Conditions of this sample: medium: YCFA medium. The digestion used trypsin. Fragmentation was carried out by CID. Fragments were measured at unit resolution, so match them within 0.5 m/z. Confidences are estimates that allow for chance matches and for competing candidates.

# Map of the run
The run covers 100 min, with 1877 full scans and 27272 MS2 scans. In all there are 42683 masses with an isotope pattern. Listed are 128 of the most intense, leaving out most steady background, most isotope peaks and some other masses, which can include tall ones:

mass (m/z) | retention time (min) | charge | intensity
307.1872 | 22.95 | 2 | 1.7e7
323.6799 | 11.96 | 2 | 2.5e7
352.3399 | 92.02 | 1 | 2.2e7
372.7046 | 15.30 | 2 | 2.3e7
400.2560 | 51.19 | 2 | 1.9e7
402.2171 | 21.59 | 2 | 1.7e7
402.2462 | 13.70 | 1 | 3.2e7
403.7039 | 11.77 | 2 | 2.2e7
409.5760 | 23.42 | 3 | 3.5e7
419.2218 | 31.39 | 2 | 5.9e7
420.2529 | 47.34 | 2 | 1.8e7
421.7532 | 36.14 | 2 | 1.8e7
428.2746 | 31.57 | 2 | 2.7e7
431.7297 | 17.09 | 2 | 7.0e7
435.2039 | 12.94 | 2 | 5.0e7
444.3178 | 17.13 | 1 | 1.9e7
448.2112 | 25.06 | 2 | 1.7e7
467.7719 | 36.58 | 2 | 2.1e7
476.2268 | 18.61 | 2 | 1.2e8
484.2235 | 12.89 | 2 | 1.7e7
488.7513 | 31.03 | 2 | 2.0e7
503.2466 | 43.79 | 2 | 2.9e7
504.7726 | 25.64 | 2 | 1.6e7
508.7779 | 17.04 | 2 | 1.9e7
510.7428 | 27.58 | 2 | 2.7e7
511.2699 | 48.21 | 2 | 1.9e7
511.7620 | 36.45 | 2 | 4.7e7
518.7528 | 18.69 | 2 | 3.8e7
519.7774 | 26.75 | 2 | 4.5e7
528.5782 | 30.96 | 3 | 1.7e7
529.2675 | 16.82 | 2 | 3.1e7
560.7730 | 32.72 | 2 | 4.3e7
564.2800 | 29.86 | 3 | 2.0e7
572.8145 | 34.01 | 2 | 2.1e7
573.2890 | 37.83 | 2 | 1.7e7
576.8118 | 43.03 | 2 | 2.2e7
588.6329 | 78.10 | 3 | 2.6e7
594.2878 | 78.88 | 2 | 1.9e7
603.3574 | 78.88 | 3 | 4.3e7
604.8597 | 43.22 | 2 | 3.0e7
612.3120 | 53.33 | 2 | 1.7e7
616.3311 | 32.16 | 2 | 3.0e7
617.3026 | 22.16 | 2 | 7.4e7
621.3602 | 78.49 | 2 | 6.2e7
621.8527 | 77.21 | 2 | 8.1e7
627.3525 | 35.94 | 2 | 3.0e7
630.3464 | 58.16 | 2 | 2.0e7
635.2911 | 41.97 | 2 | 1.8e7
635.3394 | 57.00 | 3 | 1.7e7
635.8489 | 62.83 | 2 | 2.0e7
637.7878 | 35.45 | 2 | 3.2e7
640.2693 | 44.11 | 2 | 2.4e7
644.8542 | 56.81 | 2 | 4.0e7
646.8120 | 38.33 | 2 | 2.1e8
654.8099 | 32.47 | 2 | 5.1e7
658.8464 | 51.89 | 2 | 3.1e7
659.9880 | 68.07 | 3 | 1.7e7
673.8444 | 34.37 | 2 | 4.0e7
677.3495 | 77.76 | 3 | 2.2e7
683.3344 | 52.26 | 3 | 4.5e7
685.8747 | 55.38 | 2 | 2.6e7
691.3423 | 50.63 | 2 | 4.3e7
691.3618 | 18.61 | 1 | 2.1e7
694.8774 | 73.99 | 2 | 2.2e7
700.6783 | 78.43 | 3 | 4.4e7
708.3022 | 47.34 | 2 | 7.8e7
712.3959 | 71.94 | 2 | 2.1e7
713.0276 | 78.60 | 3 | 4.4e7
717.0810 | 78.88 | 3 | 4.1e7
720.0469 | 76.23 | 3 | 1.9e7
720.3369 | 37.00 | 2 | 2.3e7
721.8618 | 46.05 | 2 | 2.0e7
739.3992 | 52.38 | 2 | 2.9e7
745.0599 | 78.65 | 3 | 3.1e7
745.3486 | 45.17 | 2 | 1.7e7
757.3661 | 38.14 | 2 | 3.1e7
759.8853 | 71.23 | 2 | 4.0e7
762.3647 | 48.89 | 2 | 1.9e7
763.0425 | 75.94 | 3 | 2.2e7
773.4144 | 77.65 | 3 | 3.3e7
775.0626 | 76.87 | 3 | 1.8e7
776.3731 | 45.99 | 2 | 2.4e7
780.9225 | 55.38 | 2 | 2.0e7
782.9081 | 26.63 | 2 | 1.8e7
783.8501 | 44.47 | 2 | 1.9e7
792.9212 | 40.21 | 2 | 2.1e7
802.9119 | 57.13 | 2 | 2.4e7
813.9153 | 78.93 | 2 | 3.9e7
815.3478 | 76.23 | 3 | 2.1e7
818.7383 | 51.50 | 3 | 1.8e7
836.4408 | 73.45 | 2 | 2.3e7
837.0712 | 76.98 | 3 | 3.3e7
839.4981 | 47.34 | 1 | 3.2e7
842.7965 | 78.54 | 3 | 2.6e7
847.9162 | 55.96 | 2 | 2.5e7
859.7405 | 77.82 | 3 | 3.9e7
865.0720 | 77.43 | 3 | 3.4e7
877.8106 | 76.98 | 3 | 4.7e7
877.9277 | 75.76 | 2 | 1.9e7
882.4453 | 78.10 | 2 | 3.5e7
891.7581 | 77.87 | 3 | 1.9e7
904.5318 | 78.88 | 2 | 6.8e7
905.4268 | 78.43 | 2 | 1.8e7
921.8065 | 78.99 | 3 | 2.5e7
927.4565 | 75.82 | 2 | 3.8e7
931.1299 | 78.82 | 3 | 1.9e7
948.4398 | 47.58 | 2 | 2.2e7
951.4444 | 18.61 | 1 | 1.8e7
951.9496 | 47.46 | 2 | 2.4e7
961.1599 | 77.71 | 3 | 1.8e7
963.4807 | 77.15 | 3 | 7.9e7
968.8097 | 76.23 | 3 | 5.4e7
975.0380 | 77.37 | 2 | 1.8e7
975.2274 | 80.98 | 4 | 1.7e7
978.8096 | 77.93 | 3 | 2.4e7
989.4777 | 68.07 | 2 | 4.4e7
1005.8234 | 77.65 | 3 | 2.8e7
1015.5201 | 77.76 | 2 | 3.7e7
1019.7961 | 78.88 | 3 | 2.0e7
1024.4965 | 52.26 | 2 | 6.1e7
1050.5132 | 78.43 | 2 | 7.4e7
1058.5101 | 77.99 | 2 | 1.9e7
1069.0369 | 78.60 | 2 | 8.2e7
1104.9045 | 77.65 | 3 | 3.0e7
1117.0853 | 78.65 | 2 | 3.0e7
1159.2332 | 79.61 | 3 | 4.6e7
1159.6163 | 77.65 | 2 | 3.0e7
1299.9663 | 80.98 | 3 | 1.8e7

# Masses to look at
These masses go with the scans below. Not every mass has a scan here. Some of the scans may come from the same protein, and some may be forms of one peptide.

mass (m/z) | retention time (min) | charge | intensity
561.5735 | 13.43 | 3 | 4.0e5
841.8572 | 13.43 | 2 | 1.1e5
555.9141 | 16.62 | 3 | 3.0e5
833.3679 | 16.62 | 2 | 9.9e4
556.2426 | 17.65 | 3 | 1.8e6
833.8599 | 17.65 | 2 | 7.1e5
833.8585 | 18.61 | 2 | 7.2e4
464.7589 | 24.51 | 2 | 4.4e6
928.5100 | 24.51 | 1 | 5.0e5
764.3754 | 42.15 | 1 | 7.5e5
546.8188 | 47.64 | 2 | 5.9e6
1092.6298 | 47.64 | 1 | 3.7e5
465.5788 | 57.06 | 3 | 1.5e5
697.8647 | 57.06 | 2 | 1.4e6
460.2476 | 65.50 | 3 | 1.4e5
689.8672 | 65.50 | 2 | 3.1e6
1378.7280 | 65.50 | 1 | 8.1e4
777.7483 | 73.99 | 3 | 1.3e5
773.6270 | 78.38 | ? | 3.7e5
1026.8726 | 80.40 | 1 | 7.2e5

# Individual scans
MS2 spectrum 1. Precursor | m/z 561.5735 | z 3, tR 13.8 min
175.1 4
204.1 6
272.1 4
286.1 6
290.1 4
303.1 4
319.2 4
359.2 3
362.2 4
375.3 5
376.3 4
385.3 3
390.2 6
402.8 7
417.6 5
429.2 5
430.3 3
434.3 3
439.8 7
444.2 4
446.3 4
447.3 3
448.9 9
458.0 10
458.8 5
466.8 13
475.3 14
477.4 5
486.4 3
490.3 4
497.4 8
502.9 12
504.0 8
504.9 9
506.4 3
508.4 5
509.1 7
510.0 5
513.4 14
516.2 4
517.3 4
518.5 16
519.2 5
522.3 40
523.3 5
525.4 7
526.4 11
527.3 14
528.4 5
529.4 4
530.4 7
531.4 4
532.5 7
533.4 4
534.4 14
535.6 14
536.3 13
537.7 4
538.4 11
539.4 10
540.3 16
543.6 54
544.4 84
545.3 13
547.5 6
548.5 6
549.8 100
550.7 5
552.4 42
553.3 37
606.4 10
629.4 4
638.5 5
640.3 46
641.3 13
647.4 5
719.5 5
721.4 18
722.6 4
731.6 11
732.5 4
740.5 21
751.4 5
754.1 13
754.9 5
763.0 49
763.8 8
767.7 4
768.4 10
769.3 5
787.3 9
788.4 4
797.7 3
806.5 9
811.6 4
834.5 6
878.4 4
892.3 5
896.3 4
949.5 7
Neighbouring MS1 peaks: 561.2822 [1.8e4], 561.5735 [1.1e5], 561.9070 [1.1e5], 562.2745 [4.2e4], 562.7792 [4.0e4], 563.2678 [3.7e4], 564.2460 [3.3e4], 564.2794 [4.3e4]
Candidate: ASSAHEGM[+15.9949]QQSYAN[+0.9840]GK
Confidence: secure
Peak labels: y2 (204.1), y3 (319.2), y4 (390.2), y8++ (448.9), b10-H2O++ or y9-H2O++ (513.4), y9++ or b10++ (522.3), y5-NH3 (536.3), y11-H2O++ (606.4), y6 or b7 (640.3), b14-H2O++ (731.6), b14++ (740.5), y14-H2O++ (754.1), y14++ (763.0), y7 (768.4), b8 (787.3), b8 13C (788.4), y15++ (806.5)

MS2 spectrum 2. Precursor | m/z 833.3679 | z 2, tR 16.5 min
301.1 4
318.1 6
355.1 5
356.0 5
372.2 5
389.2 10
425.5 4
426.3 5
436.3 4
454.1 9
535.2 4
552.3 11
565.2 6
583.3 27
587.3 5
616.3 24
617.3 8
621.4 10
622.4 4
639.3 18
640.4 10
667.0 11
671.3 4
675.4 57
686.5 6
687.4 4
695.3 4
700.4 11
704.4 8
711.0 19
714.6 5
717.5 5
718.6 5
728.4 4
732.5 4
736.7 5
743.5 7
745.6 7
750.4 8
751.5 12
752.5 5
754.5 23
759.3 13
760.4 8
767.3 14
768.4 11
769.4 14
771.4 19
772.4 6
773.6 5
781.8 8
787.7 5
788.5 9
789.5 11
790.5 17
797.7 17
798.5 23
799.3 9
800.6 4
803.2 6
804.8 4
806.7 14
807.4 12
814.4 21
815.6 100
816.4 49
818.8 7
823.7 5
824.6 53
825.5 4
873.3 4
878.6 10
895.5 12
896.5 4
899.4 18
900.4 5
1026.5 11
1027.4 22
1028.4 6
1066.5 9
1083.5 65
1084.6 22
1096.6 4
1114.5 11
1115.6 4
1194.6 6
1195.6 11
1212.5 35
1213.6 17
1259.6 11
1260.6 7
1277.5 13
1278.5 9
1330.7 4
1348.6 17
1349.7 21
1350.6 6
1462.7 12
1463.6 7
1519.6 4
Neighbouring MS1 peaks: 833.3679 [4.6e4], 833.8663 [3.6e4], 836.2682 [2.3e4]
Candidate: ASSAHEGMQQSYANGK
Confidence: secure
Peak labels: y3 (318.1), y4-NH3 (372.2), y4 (389.2), a5 (426.3), b5-H2O (436.3), b5 (454.1), y5-NH3 (535.2), y5 (552.3), b6-H2O (565.2), b6 (583.3), y6-H2O (621.4), y6 (639.3), y12++ (675.4), y13++ (711.0), y7-NH3 (750.4), y14++ (754.5), y7 (767.3), b8 (771.4), b8 13C (772.4), p-H2O++ (824.6), y8 (895.5), y8 13C (896.5), b9 (899.4), b9 13C (900.4), y9 (1026.5), b10 (1027.4), b10 13C (1028.4), y10-NH3 (1066.5), y10 (1083.5), y10 13C (1084.6), b11-H2O (1096.6), b11 (1114.5), b11 13C (1115.6), y11-H2O (1194.6), y11 (1212.5), y11 13C (1213.6), b12-H2O (1259.6), b12 (1277.5), b12 13C (1278.5), b13-H2O (1330.7), b13 (1348.6), y12 (1349.7), y12 13C (1350.6), b14 (1462.7), b14 13C (1463.6), b15 (1519.6)

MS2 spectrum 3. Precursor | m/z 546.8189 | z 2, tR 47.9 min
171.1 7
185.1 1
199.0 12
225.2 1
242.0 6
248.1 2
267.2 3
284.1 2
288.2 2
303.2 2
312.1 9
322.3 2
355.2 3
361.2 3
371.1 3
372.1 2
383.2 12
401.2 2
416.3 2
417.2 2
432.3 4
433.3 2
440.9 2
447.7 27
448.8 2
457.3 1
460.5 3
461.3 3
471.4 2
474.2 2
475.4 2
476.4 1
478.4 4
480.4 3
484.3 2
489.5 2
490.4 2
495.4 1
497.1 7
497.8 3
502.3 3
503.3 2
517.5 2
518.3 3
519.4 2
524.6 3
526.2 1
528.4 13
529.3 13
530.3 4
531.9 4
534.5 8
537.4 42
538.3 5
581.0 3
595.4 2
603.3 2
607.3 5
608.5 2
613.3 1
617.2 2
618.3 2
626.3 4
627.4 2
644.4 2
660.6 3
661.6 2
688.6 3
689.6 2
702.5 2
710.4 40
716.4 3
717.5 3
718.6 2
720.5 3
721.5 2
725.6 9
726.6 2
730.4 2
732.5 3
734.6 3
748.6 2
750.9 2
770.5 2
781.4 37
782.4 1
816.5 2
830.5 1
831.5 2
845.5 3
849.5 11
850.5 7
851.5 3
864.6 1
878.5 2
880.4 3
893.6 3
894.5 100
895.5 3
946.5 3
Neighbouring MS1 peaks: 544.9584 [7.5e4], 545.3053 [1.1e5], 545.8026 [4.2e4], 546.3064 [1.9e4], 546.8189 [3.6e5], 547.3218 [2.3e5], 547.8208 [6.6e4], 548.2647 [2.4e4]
Candidate: VVIAYDALTK
Confidence: secure
Peak labels: a2 (171.1), b2 (199.0), b3 (312.1), a4 (355.2), y3 (361.2), b4 (383.2), y4 (432.3), y8++ (447.7), a5 (518.3), b5-H2O (528.4), p-H2O++ (537.4), y6 (710.4), b7 (732.5), y7 (781.4), y7 13C (782.4), b8 (845.5), y8 (894.5), y8 13C (895.5), b9 (946.5)

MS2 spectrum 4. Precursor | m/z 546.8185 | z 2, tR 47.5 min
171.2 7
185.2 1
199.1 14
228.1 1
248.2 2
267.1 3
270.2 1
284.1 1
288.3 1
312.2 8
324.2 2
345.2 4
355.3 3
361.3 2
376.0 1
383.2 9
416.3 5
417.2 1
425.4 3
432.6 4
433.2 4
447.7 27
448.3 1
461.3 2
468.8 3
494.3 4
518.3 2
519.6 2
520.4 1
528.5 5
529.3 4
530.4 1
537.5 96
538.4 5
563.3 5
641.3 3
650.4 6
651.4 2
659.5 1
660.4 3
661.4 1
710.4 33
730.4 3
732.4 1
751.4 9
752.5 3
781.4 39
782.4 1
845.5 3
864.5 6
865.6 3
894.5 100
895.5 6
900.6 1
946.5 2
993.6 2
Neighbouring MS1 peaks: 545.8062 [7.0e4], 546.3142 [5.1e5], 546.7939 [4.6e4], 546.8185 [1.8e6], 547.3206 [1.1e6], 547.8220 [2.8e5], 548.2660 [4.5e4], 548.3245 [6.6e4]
The same precursor as scan 3 and at about the same time. The peaks in common include that scan's b7, b8, b9, y3, y6, y7, y8 and y8++.
Candidate: VVIAYDALTK
Confidence: secure
Peak labels: a2 (171.2), b2 (199.1), y2 (248.2), b3 (312.2), a4 (355.3), y3 (361.3), b4 (383.2), y8++ (447.7), p-H2O++ (537.5), y6 (710.4), b7 (732.4), y7 (781.4), y7 13C (782.4), b8 (845.5), y8 (894.5), y8 13C (895.5), b9 (946.5)

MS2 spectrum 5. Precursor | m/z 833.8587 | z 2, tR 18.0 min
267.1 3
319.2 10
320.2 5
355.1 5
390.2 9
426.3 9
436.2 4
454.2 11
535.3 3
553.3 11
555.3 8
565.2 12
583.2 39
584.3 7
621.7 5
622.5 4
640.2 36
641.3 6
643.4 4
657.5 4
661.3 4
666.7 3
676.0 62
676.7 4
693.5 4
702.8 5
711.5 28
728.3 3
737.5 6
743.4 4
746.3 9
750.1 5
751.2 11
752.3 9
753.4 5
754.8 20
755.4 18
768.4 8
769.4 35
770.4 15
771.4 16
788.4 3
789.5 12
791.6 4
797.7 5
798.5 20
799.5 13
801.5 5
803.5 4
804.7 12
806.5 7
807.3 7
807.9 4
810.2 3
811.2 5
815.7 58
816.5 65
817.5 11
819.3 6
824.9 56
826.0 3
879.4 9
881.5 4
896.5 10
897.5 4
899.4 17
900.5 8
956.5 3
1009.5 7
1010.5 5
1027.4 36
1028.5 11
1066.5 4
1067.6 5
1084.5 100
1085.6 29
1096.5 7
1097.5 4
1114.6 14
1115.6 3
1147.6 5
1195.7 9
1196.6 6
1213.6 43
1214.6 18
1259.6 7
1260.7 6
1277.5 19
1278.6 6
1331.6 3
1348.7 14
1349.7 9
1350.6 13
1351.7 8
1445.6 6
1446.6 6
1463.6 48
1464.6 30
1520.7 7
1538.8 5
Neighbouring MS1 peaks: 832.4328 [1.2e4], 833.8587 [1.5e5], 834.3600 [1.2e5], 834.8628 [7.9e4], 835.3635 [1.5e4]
Against scan 2, the neutral mass is about 0.98 Da heavier. Recurring here: that scan's b5, b6, b8, b9, b11, b12, b13 and y14++.
Candidate: ASSAHEGMQQSYAN[+0.9840]GK
Confidence: secure
Peak labels: y3 (319.2), y4 (390.2), a5 (426.3), b5-H2O (436.2), b5 (454.2), y5-H2O (535.3), y5 (553.3), a6 (555.3), b6-H2O (565.2), b6 (583.2), b6 13C (584.3), b7 or y6 (640.2), y12++ (676.0), y13++ (711.5), y14++ (754.8), y7 (768.4), b8 (771.4), y15-H2O++ (789.5), y15++ (798.5), p-H2O++ (824.9), y8-NH3 (879.4), b9-H2O (881.5), y8 (896.5), y8 13C (897.5), b9 (899.4), b9 13C (900.5), y9 (1027.4), y9 13C (1028.5), y10-H2O (1066.5), y10 (1084.5), y10 13C (1085.6), b11-H2O (1096.5), b11 (1114.6), b11 13C (1115.6), y11 (1213.6), y11 13C (1214.6), b12-H2O (1259.6), b12 (1277.5), b12 13C (1278.6), b13-NH3 (1331.6), b13 (1348.7), b13 13C (1349.7), y12 (1350.6), y12 13C (1351.7), b14-H2O (1445.6), b14-NH3 (1446.6), b14 (1463.6), b14 13C (1464.6), b15 (1520.7)

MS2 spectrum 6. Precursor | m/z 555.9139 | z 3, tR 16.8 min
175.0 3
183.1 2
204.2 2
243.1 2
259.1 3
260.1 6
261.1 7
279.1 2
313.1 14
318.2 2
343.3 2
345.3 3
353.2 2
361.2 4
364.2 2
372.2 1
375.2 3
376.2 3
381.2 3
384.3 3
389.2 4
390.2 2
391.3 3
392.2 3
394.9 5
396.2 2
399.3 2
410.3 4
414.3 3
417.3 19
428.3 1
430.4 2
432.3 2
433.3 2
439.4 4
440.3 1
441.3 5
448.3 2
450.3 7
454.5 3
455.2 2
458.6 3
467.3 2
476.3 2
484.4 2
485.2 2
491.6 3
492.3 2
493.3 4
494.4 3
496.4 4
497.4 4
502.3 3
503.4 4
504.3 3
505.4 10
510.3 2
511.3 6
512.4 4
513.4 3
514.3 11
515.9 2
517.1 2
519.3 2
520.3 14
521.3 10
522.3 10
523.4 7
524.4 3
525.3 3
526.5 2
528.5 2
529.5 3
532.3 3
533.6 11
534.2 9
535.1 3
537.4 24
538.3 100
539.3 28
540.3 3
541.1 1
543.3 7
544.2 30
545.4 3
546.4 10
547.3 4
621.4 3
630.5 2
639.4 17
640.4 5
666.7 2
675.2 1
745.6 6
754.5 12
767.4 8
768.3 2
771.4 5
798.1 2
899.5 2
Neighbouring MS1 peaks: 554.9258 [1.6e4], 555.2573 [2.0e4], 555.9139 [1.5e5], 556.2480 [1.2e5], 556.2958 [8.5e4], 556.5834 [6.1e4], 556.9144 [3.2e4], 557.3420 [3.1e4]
The same neutral mass as scan 2, at another charge and at about the same time. Recurring here: that scan's b8, b9, y4, y6, y7 and y14++.
Candidate: ASSAHEGMQQSYANGK
Confidence: secure
Peak labels: y2 (204.2), y4 (389.2), b10-H2O++ or y9-NH3++ (505.4), y10-H2O++ or y10-NH3++ (533.6), y5-H2O (534.2), y5-H2O 13C (535.1), y6 (639.4), y14++ (754.5), y7 (767.4), y7 13C (768.3), b8 (771.4), b9 (899.5)

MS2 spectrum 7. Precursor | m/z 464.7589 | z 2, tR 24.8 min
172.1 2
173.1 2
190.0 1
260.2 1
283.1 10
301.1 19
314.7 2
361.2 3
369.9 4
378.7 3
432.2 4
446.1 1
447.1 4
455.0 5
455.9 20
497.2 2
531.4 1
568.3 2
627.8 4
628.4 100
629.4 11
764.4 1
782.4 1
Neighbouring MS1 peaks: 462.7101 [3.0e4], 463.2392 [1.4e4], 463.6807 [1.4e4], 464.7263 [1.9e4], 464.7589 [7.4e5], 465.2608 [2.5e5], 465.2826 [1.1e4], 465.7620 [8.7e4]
Candidate: DGQPVATIK
Confidence: secure
Peak labels: b2 (173.1), y2 (260.2), b3-H2O (283.1), b3 (301.1), y6++ (314.7), y3 (361.2), y7-H2O++ (369.9), y7++ (378.7), y4 (432.2), p-H2O++ (455.9), b5 (497.2), b6 (568.3), y6 (628.4), y6 13C (629.4), b8-H2O (764.4), b8 (782.4)

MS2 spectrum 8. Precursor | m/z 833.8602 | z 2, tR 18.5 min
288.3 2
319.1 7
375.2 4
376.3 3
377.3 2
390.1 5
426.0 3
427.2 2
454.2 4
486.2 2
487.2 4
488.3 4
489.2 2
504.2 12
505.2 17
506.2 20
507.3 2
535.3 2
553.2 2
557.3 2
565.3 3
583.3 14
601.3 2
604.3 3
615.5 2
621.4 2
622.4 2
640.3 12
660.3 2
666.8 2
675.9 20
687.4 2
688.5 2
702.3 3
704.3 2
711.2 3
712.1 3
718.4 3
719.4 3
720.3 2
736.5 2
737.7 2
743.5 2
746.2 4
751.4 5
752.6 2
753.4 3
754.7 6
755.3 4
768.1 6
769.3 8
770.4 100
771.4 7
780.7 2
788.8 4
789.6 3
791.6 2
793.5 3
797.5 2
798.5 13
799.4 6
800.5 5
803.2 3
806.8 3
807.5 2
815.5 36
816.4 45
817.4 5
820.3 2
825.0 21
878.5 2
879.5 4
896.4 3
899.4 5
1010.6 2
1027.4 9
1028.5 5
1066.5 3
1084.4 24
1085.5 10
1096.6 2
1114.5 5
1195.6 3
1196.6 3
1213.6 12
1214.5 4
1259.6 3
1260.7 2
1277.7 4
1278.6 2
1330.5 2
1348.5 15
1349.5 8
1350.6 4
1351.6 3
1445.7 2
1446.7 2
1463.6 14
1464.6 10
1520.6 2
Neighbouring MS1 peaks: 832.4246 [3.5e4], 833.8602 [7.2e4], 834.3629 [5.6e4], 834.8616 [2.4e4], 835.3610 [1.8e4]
Same precursor as scan 5 and at about the same time. Shared peaks include that scan's y3, y4, y5, y8, y10, y11, y12++ and y15++.
Candidate: ASSAHEGMQQSYAN[+0.9840]GK
Confidence: secure
Peak labels: y3 (319.1), y4 (390.1), b5 (454.2), y9-H2O++ or b10-H2O++ (505.2), y5-H2O (535.3), y5 (553.2), b6-H2O (565.3), b6 (583.3), y6 or b7 (640.3), y12++ (675.9), y15++ (798.5), p-H2O++ (825.0), y8 (896.4), b9 (899.4), y9 or b10 (1027.4), y10-H2O (1066.5), y10 (1084.4), y10 13C (1085.5), b11 (1114.5), y11-H2O (1195.6), y11-H2O 13C (1196.6), y11 (1213.6), y11 13C (1214.5), b12-H2O (1259.6), b12-H2O 13C (1260.7), b13-H2O (1330.5), b13 (1348.5), b13 13C (1349.5), b14-H2O (1445.7), b14 (1463.6), b14 13C (1464.6), b15 (1520.6)

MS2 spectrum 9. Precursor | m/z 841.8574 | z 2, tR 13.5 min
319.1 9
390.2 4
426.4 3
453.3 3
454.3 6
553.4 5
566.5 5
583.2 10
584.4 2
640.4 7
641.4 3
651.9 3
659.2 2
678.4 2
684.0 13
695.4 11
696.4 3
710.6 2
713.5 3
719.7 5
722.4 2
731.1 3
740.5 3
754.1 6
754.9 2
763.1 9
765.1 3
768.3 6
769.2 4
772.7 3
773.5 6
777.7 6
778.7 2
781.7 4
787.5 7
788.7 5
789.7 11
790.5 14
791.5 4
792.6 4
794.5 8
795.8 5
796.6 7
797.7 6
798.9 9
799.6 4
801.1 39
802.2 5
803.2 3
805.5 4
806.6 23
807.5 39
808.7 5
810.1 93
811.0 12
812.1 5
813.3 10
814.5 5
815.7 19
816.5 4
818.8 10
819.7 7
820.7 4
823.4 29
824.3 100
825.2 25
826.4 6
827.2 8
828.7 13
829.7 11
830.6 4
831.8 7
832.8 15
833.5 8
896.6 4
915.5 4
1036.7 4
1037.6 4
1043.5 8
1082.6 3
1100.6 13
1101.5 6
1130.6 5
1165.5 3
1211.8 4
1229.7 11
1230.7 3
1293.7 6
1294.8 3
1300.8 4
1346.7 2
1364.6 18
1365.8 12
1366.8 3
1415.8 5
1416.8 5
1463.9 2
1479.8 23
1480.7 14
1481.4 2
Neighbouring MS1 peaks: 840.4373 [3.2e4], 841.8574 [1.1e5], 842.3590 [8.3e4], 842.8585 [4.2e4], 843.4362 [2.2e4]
Same neutral mass as scan 1, in a different charge state and at about the same time. Recurring here: that scan's b8, y3, y4, y14++ and y15++.
Candidate: ASSAHEGM[+15.9949]QQSYAN[+0.9840]GK
Confidence: secure
Peak labels: y3 (319.1), y4 (390.2), a5 (426.4), b5 (454.3), y5 (553.4), b6 (583.2), b6 13C (584.4), y12++ (684.0), y14++ (763.1), b8 (787.5), b8 13C (788.7), y15++ (806.6), p-H2O++ (832.8), y8 (896.6), b9 (915.5), y10-H2O (1082.6), y10 (1100.6), y10 13C (1101.5), b11 (1130.6), y11 (1229.7), y11 13C (1230.7), b12 (1293.7), b12 13C (1294.8), b13-H2O (1346.7), b13 (1364.6), b13 13C (1365.8), b14 (1479.8), b14 13C (1480.7)

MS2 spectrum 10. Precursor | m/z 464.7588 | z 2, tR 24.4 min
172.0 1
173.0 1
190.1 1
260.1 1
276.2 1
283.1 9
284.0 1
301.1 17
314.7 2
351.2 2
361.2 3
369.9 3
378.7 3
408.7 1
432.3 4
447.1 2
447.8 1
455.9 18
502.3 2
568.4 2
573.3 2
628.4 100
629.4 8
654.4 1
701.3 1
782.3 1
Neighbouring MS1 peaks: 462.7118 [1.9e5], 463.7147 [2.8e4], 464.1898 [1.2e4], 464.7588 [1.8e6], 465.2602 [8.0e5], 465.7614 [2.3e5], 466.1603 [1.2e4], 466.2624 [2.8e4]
Same precursor as scan 7 and at about the same time. Recurring here: that scan's b3, y3, y4, y6 and y7++.
Candidate: DGQPVATIK
Confidence: secure
Peak labels: b3-H2O (283.1), b3 (301.1), y3 (361.2), y7-H2O++ (369.9), y7++ (378.7), y4 (432.3), p-H2O++ (455.9), y6 (628.4), y6 13C (629.4)

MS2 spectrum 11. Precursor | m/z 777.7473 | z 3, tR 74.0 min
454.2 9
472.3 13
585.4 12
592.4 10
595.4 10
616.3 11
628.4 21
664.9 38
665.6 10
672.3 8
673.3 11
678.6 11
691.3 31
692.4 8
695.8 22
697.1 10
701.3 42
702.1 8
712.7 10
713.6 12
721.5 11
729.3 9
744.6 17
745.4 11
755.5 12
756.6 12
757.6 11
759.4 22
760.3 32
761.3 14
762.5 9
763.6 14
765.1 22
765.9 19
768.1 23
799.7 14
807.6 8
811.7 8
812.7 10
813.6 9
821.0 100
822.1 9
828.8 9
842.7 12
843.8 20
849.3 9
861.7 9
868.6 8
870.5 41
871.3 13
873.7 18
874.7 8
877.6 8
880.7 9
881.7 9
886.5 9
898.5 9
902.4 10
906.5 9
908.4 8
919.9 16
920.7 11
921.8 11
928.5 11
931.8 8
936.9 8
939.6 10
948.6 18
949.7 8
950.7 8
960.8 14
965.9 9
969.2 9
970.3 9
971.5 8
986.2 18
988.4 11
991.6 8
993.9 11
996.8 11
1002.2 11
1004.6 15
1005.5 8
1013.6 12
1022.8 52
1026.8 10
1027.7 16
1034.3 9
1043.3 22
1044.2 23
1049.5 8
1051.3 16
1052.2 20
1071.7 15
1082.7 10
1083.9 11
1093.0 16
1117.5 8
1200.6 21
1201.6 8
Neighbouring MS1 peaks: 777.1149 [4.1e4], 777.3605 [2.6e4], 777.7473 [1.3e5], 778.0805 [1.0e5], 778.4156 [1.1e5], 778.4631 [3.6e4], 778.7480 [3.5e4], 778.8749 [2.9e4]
Candidate: TDEFVVPTVIMK[+43.0058]DGQPVATIK
Confidence: uncertain
Peak labels: b5 (592.4), y6 (628.4), b6 (691.3), b6 13C (692.4), b13++ (760.3), y15++ (821.0), y16++ (870.5), y9 (928.5), b18++ (986.2), b9 (988.4)

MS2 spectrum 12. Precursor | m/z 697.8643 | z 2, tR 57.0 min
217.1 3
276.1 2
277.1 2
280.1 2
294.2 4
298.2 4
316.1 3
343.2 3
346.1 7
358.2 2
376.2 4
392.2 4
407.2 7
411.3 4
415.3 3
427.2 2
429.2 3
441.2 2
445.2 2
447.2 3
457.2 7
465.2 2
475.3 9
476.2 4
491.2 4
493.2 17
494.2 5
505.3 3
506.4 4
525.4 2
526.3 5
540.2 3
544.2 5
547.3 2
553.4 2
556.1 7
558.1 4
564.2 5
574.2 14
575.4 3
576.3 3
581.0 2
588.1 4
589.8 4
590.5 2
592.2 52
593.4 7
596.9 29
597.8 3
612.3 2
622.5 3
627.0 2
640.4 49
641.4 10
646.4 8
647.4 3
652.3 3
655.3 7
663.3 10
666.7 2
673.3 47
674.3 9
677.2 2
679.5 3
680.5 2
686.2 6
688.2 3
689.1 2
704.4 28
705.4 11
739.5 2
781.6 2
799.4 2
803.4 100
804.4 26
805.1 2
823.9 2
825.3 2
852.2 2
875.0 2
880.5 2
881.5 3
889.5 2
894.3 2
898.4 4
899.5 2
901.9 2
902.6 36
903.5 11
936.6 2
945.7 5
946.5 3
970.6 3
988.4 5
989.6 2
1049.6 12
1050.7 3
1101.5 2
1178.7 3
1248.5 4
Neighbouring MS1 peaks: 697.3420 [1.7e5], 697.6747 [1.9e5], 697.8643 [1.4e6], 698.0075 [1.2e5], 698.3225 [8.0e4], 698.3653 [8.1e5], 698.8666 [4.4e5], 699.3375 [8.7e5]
Candidate: TDEFVVPTVIM[+15.9949]K
Confidence: secure
Peak labels: b2 (217.1), y2-H2O (276.1), y2-NH3 (277.1), y2 (294.2), b3 (346.1), y3 (407.2), b4-H2O (475.3), b4-H2O 13C (476.2), b4 (493.2), b4 13C (494.2), y4 (506.4), a5 (564.2), b5-H2O (574.2), b5 (592.2), b5 13C (593.4), a6 (663.3), b6-H2O (673.3), b6-H2O 13C (674.3), y6 (704.4), y6 13C (705.4), y7 (803.4), y7 13C (804.4), b8 (889.5), y8 (902.6), y8 13C (903.5), b9 (988.4), b9 13C (989.6), y9 (1049.6), y9 13C (1050.7), b10 (1101.5), y10 (1178.7)

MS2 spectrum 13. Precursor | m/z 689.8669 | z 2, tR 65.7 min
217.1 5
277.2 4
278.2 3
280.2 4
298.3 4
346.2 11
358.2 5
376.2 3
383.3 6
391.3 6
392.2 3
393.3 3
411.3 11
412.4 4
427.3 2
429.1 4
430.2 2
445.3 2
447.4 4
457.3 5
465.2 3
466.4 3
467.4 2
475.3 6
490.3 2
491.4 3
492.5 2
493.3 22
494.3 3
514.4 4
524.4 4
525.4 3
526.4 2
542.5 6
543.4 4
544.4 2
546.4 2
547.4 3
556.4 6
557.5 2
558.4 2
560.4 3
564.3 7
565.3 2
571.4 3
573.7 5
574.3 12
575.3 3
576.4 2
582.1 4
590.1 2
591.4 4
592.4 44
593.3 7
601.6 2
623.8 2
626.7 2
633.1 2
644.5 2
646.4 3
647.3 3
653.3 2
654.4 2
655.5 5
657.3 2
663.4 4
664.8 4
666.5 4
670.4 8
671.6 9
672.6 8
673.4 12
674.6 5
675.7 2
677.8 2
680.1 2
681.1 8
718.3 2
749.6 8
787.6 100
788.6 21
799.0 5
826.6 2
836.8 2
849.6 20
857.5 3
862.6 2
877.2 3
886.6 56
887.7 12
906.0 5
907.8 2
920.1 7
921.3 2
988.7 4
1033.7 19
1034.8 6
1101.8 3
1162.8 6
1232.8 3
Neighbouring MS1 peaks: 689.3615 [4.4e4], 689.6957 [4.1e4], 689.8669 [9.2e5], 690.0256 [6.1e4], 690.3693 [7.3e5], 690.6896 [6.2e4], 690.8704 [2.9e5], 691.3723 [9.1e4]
Compared with scan 12, this peptide measures about 15.99 Da lighter. Recurring here: that scan's b2, b3, b4, b5 and b9. Moved by the same mass: scan 12's y2 to 278.2, y3 to 391.3, y4 to 490.3, y7 to 787.6, y8 to 886.6.
Candidate: TDEFVVPTVIMK
Confidence: secure
Peak labels: b2 (217.1), y2 (278.2), b3 (346.2), y3 (391.3), a4 (465.2), b4-H2O (475.3), y4 (490.3), b4 (493.3), b4 13C (494.3), a5 (564.3), b5-H2O (574.3), b5-H2O 13C (575.3), y5 (591.4), b5 (592.4), b5 13C (593.3), a6 (663.4), y6-NH3 (671.6), b6-H2O (673.4), p-H2O++ (681.1), y7 (787.6), y7 13C (788.6), y8 (886.6), y8 13C (887.7), b9 (988.7), y9 (1033.7), y9 13C (1034.8), y10 (1162.8), b11 (1232.8)

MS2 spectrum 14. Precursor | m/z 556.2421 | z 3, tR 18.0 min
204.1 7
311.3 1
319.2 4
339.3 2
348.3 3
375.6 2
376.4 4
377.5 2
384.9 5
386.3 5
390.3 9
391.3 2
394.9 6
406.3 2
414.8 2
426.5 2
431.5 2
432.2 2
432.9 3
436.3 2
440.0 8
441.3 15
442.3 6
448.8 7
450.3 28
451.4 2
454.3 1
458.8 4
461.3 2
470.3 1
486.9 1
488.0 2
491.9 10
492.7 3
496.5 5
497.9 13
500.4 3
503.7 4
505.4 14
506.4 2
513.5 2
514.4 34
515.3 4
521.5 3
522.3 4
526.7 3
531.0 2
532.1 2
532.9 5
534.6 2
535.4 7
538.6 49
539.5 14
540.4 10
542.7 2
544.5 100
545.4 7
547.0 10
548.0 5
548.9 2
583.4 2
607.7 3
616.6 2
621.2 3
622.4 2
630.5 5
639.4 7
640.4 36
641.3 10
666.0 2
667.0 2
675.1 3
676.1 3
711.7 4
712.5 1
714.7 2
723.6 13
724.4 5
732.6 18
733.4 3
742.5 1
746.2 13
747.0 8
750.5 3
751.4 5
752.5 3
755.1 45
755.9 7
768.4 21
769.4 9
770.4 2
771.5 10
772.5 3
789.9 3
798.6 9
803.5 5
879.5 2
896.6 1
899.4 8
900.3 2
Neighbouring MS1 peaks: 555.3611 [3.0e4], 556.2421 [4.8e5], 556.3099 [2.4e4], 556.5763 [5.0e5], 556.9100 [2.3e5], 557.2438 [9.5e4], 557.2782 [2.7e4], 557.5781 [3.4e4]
Same neutral mass as scan 8, in a different charge state and at about the same time. Recurring here: that scan's b9, y3, y4 and y15++.
Candidate: ASSAHEGMQQSYAN[+0.9840]GK
Confidence: secure
Peak labels: y3 (319.2), y4 (390.3), y4 13C (391.3), y8-H2O++ (440.0), b9-H2O++ (441.3), y8++ (448.8), b9++ (450.3), b10-H2O++ or y9-H2O++ (505.4), y9++ or b10++ (514.4), y6 or b7 (640.4), b14-H2O++ (723.6), b14++ (732.6), y7-NH3 (751.4), y7-NH3 13C (752.5), y14++ (755.1), y7 (768.4), y7 13C (769.4), b8 (771.5), b8 13C (772.5), y15++ (798.6), b9 (899.4), b9 13C (900.3)

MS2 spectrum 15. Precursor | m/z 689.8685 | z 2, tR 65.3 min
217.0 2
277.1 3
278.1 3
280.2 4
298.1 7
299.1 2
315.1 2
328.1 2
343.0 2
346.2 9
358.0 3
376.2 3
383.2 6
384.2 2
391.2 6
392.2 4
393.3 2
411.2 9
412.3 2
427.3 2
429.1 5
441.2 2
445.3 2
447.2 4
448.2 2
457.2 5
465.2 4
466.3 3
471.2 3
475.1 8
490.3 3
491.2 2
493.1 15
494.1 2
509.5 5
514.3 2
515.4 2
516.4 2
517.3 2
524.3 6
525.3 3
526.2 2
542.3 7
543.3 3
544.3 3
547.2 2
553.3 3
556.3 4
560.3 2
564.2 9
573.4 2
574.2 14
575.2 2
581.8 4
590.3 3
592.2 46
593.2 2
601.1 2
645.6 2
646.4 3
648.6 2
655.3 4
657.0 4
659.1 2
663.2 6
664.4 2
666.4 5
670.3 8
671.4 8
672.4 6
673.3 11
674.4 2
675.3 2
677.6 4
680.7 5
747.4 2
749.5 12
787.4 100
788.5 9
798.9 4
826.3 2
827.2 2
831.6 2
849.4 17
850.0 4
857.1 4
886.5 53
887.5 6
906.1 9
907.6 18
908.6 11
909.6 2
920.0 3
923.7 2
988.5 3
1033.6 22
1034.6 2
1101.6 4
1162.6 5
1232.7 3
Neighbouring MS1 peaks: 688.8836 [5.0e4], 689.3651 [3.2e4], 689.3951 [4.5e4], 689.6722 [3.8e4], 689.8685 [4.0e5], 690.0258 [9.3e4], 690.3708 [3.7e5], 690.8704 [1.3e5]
Same precursor as scan 13 and at about the same time. Shared peaks include that scan's b11, y2, y3, y4, y7, y8, y9 and y10.
Candidate: TDEFVVPTVIMK
Confidence: secure
Peak labels: b2 (217.0), y2 (278.1), b3-H2O (328.1), b3 (346.2), y3 (391.2), a4 (465.2), b4-H2O (475.1), y4 (490.3), b4 (493.1), b4 13C (494.1), y9++ (517.3), a5 (564.2), b5-H2O (574.2), b5-H2O 13C (575.2), y10++ (581.8), b5 (592.2), b5 13C (593.2), y6-H2O (670.3), y6-NH3 (671.4), b6-H2O (673.3), b6-H2O 13C (674.4), y7 (787.4), y7 13C (788.5), y8 (886.5), y8 13C (887.5), b9 (988.5), y9 (1033.6), y9 13C (1034.6), b10 (1101.6), y10 (1162.6), b11 (1232.7)

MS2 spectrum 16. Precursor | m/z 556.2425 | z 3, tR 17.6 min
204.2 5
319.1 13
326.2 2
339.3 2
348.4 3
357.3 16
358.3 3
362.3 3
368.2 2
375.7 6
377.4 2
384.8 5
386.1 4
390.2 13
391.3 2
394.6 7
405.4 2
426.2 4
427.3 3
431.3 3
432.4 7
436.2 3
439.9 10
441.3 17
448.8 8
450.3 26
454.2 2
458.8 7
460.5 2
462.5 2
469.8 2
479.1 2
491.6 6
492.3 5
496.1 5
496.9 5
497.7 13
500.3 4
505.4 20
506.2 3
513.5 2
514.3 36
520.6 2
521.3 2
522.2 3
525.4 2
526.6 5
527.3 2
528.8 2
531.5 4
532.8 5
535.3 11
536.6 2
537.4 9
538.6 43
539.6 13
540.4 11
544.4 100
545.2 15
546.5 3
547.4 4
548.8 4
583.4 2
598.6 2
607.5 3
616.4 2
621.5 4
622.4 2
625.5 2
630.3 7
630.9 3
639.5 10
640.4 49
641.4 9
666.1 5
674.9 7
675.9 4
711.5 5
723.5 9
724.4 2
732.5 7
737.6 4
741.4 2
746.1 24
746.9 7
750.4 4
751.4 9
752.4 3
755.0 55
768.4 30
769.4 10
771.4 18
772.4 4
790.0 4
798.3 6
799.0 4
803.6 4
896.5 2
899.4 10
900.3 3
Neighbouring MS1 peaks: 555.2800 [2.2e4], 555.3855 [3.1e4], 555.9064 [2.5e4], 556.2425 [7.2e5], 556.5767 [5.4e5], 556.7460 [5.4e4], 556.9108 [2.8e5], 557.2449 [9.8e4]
The same neutral mass as scan 8, at another charge. Shared peaks include that scan's b5, b9, y3, y4 and y8.
Candidate: ASSAHEGMQQSYAN[+0.9840]GK
Confidence: secure
Peak labels: y2 (204.2), y3 (319.1), y4 (390.2), y4 13C (391.3), b5-H2O (436.2), y8-H2O++ (439.9), b9-H2O++ (441.3), y8++ (448.8), b9++ (450.3), b5 (454.2), b10-H2O++ or y9-H2O++ (505.4), y9++ or b10++ (514.3), y5-H2O (535.3), b12++ (639.5), y6 or b7 (640.4), b14-H2O++ (723.5), y7-H2O (750.4), y7-NH3 (751.4), y7-NH3 13C (752.4), y14++ (755.0), y7 (768.4), y7 13C (769.4), b8 (771.4), b8 13C (772.4), y8 (896.5), b9 (899.4), b9 13C (900.3)

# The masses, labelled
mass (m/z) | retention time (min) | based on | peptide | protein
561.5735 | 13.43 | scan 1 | ASSAHEGM[+15.9949]QQSYAN[+0.9840]GK | gpmI
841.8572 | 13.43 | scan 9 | ASSAHEGM[+15.9949]QQSYAN[+0.9840]GK | gpmI
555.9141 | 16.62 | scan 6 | ASSAHEGMQQSYANGK | gpmI
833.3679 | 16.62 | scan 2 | ASSAHEGMQQSYANGK | gpmI
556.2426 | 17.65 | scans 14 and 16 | ASSAHEGMQQSYAN[+0.9840]GK | gpmI
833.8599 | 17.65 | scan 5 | ASSAHEGMQQSYAN[+0.9840]GK | gpmI
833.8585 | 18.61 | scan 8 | ASSAHEGMQQSYAN[+0.9840]GK | gpmI
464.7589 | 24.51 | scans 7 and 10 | DGQPVATIK | gpmI
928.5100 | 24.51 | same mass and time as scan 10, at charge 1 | DGQPVATIK | gpmI
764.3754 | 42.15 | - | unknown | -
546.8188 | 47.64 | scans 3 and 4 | VVIAYDALTK | gpmI
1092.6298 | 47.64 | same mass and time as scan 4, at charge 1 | VVIAYDALTK | gpmI
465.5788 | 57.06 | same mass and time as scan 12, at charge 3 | TDEFVVPTVIM[+15.9949]K | gpmI
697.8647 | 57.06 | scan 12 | TDEFVVPTVIM[+15.9949]K | gpmI
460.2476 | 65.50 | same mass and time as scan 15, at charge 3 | TDEFVVPTVIMK | gpmI
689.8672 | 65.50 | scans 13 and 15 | TDEFVVPTVIMK | gpmI
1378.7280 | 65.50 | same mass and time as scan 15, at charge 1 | TDEFVVPTVIMK | gpmI
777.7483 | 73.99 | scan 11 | TDEFVVPTVIMK[+43.0058]DGQPVATIK (uncertain) | gpmI, if the peptide is right
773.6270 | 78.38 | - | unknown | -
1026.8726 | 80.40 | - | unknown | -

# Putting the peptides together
- Scans 1, 2, 3, 4, 5, 6, 7, 8, 9, 10, 12, 13, 14, 15 and 16: 4 peptides of 2,3-bisphosphoglycerate-independent phosphoglycerate mutase (gpmI, A0A1M5QFC0, Butyrivibrio fibrisolvens). These scans cover residues 199-208 and 214-250 of its 516 residues. Scan 11 may belong here too.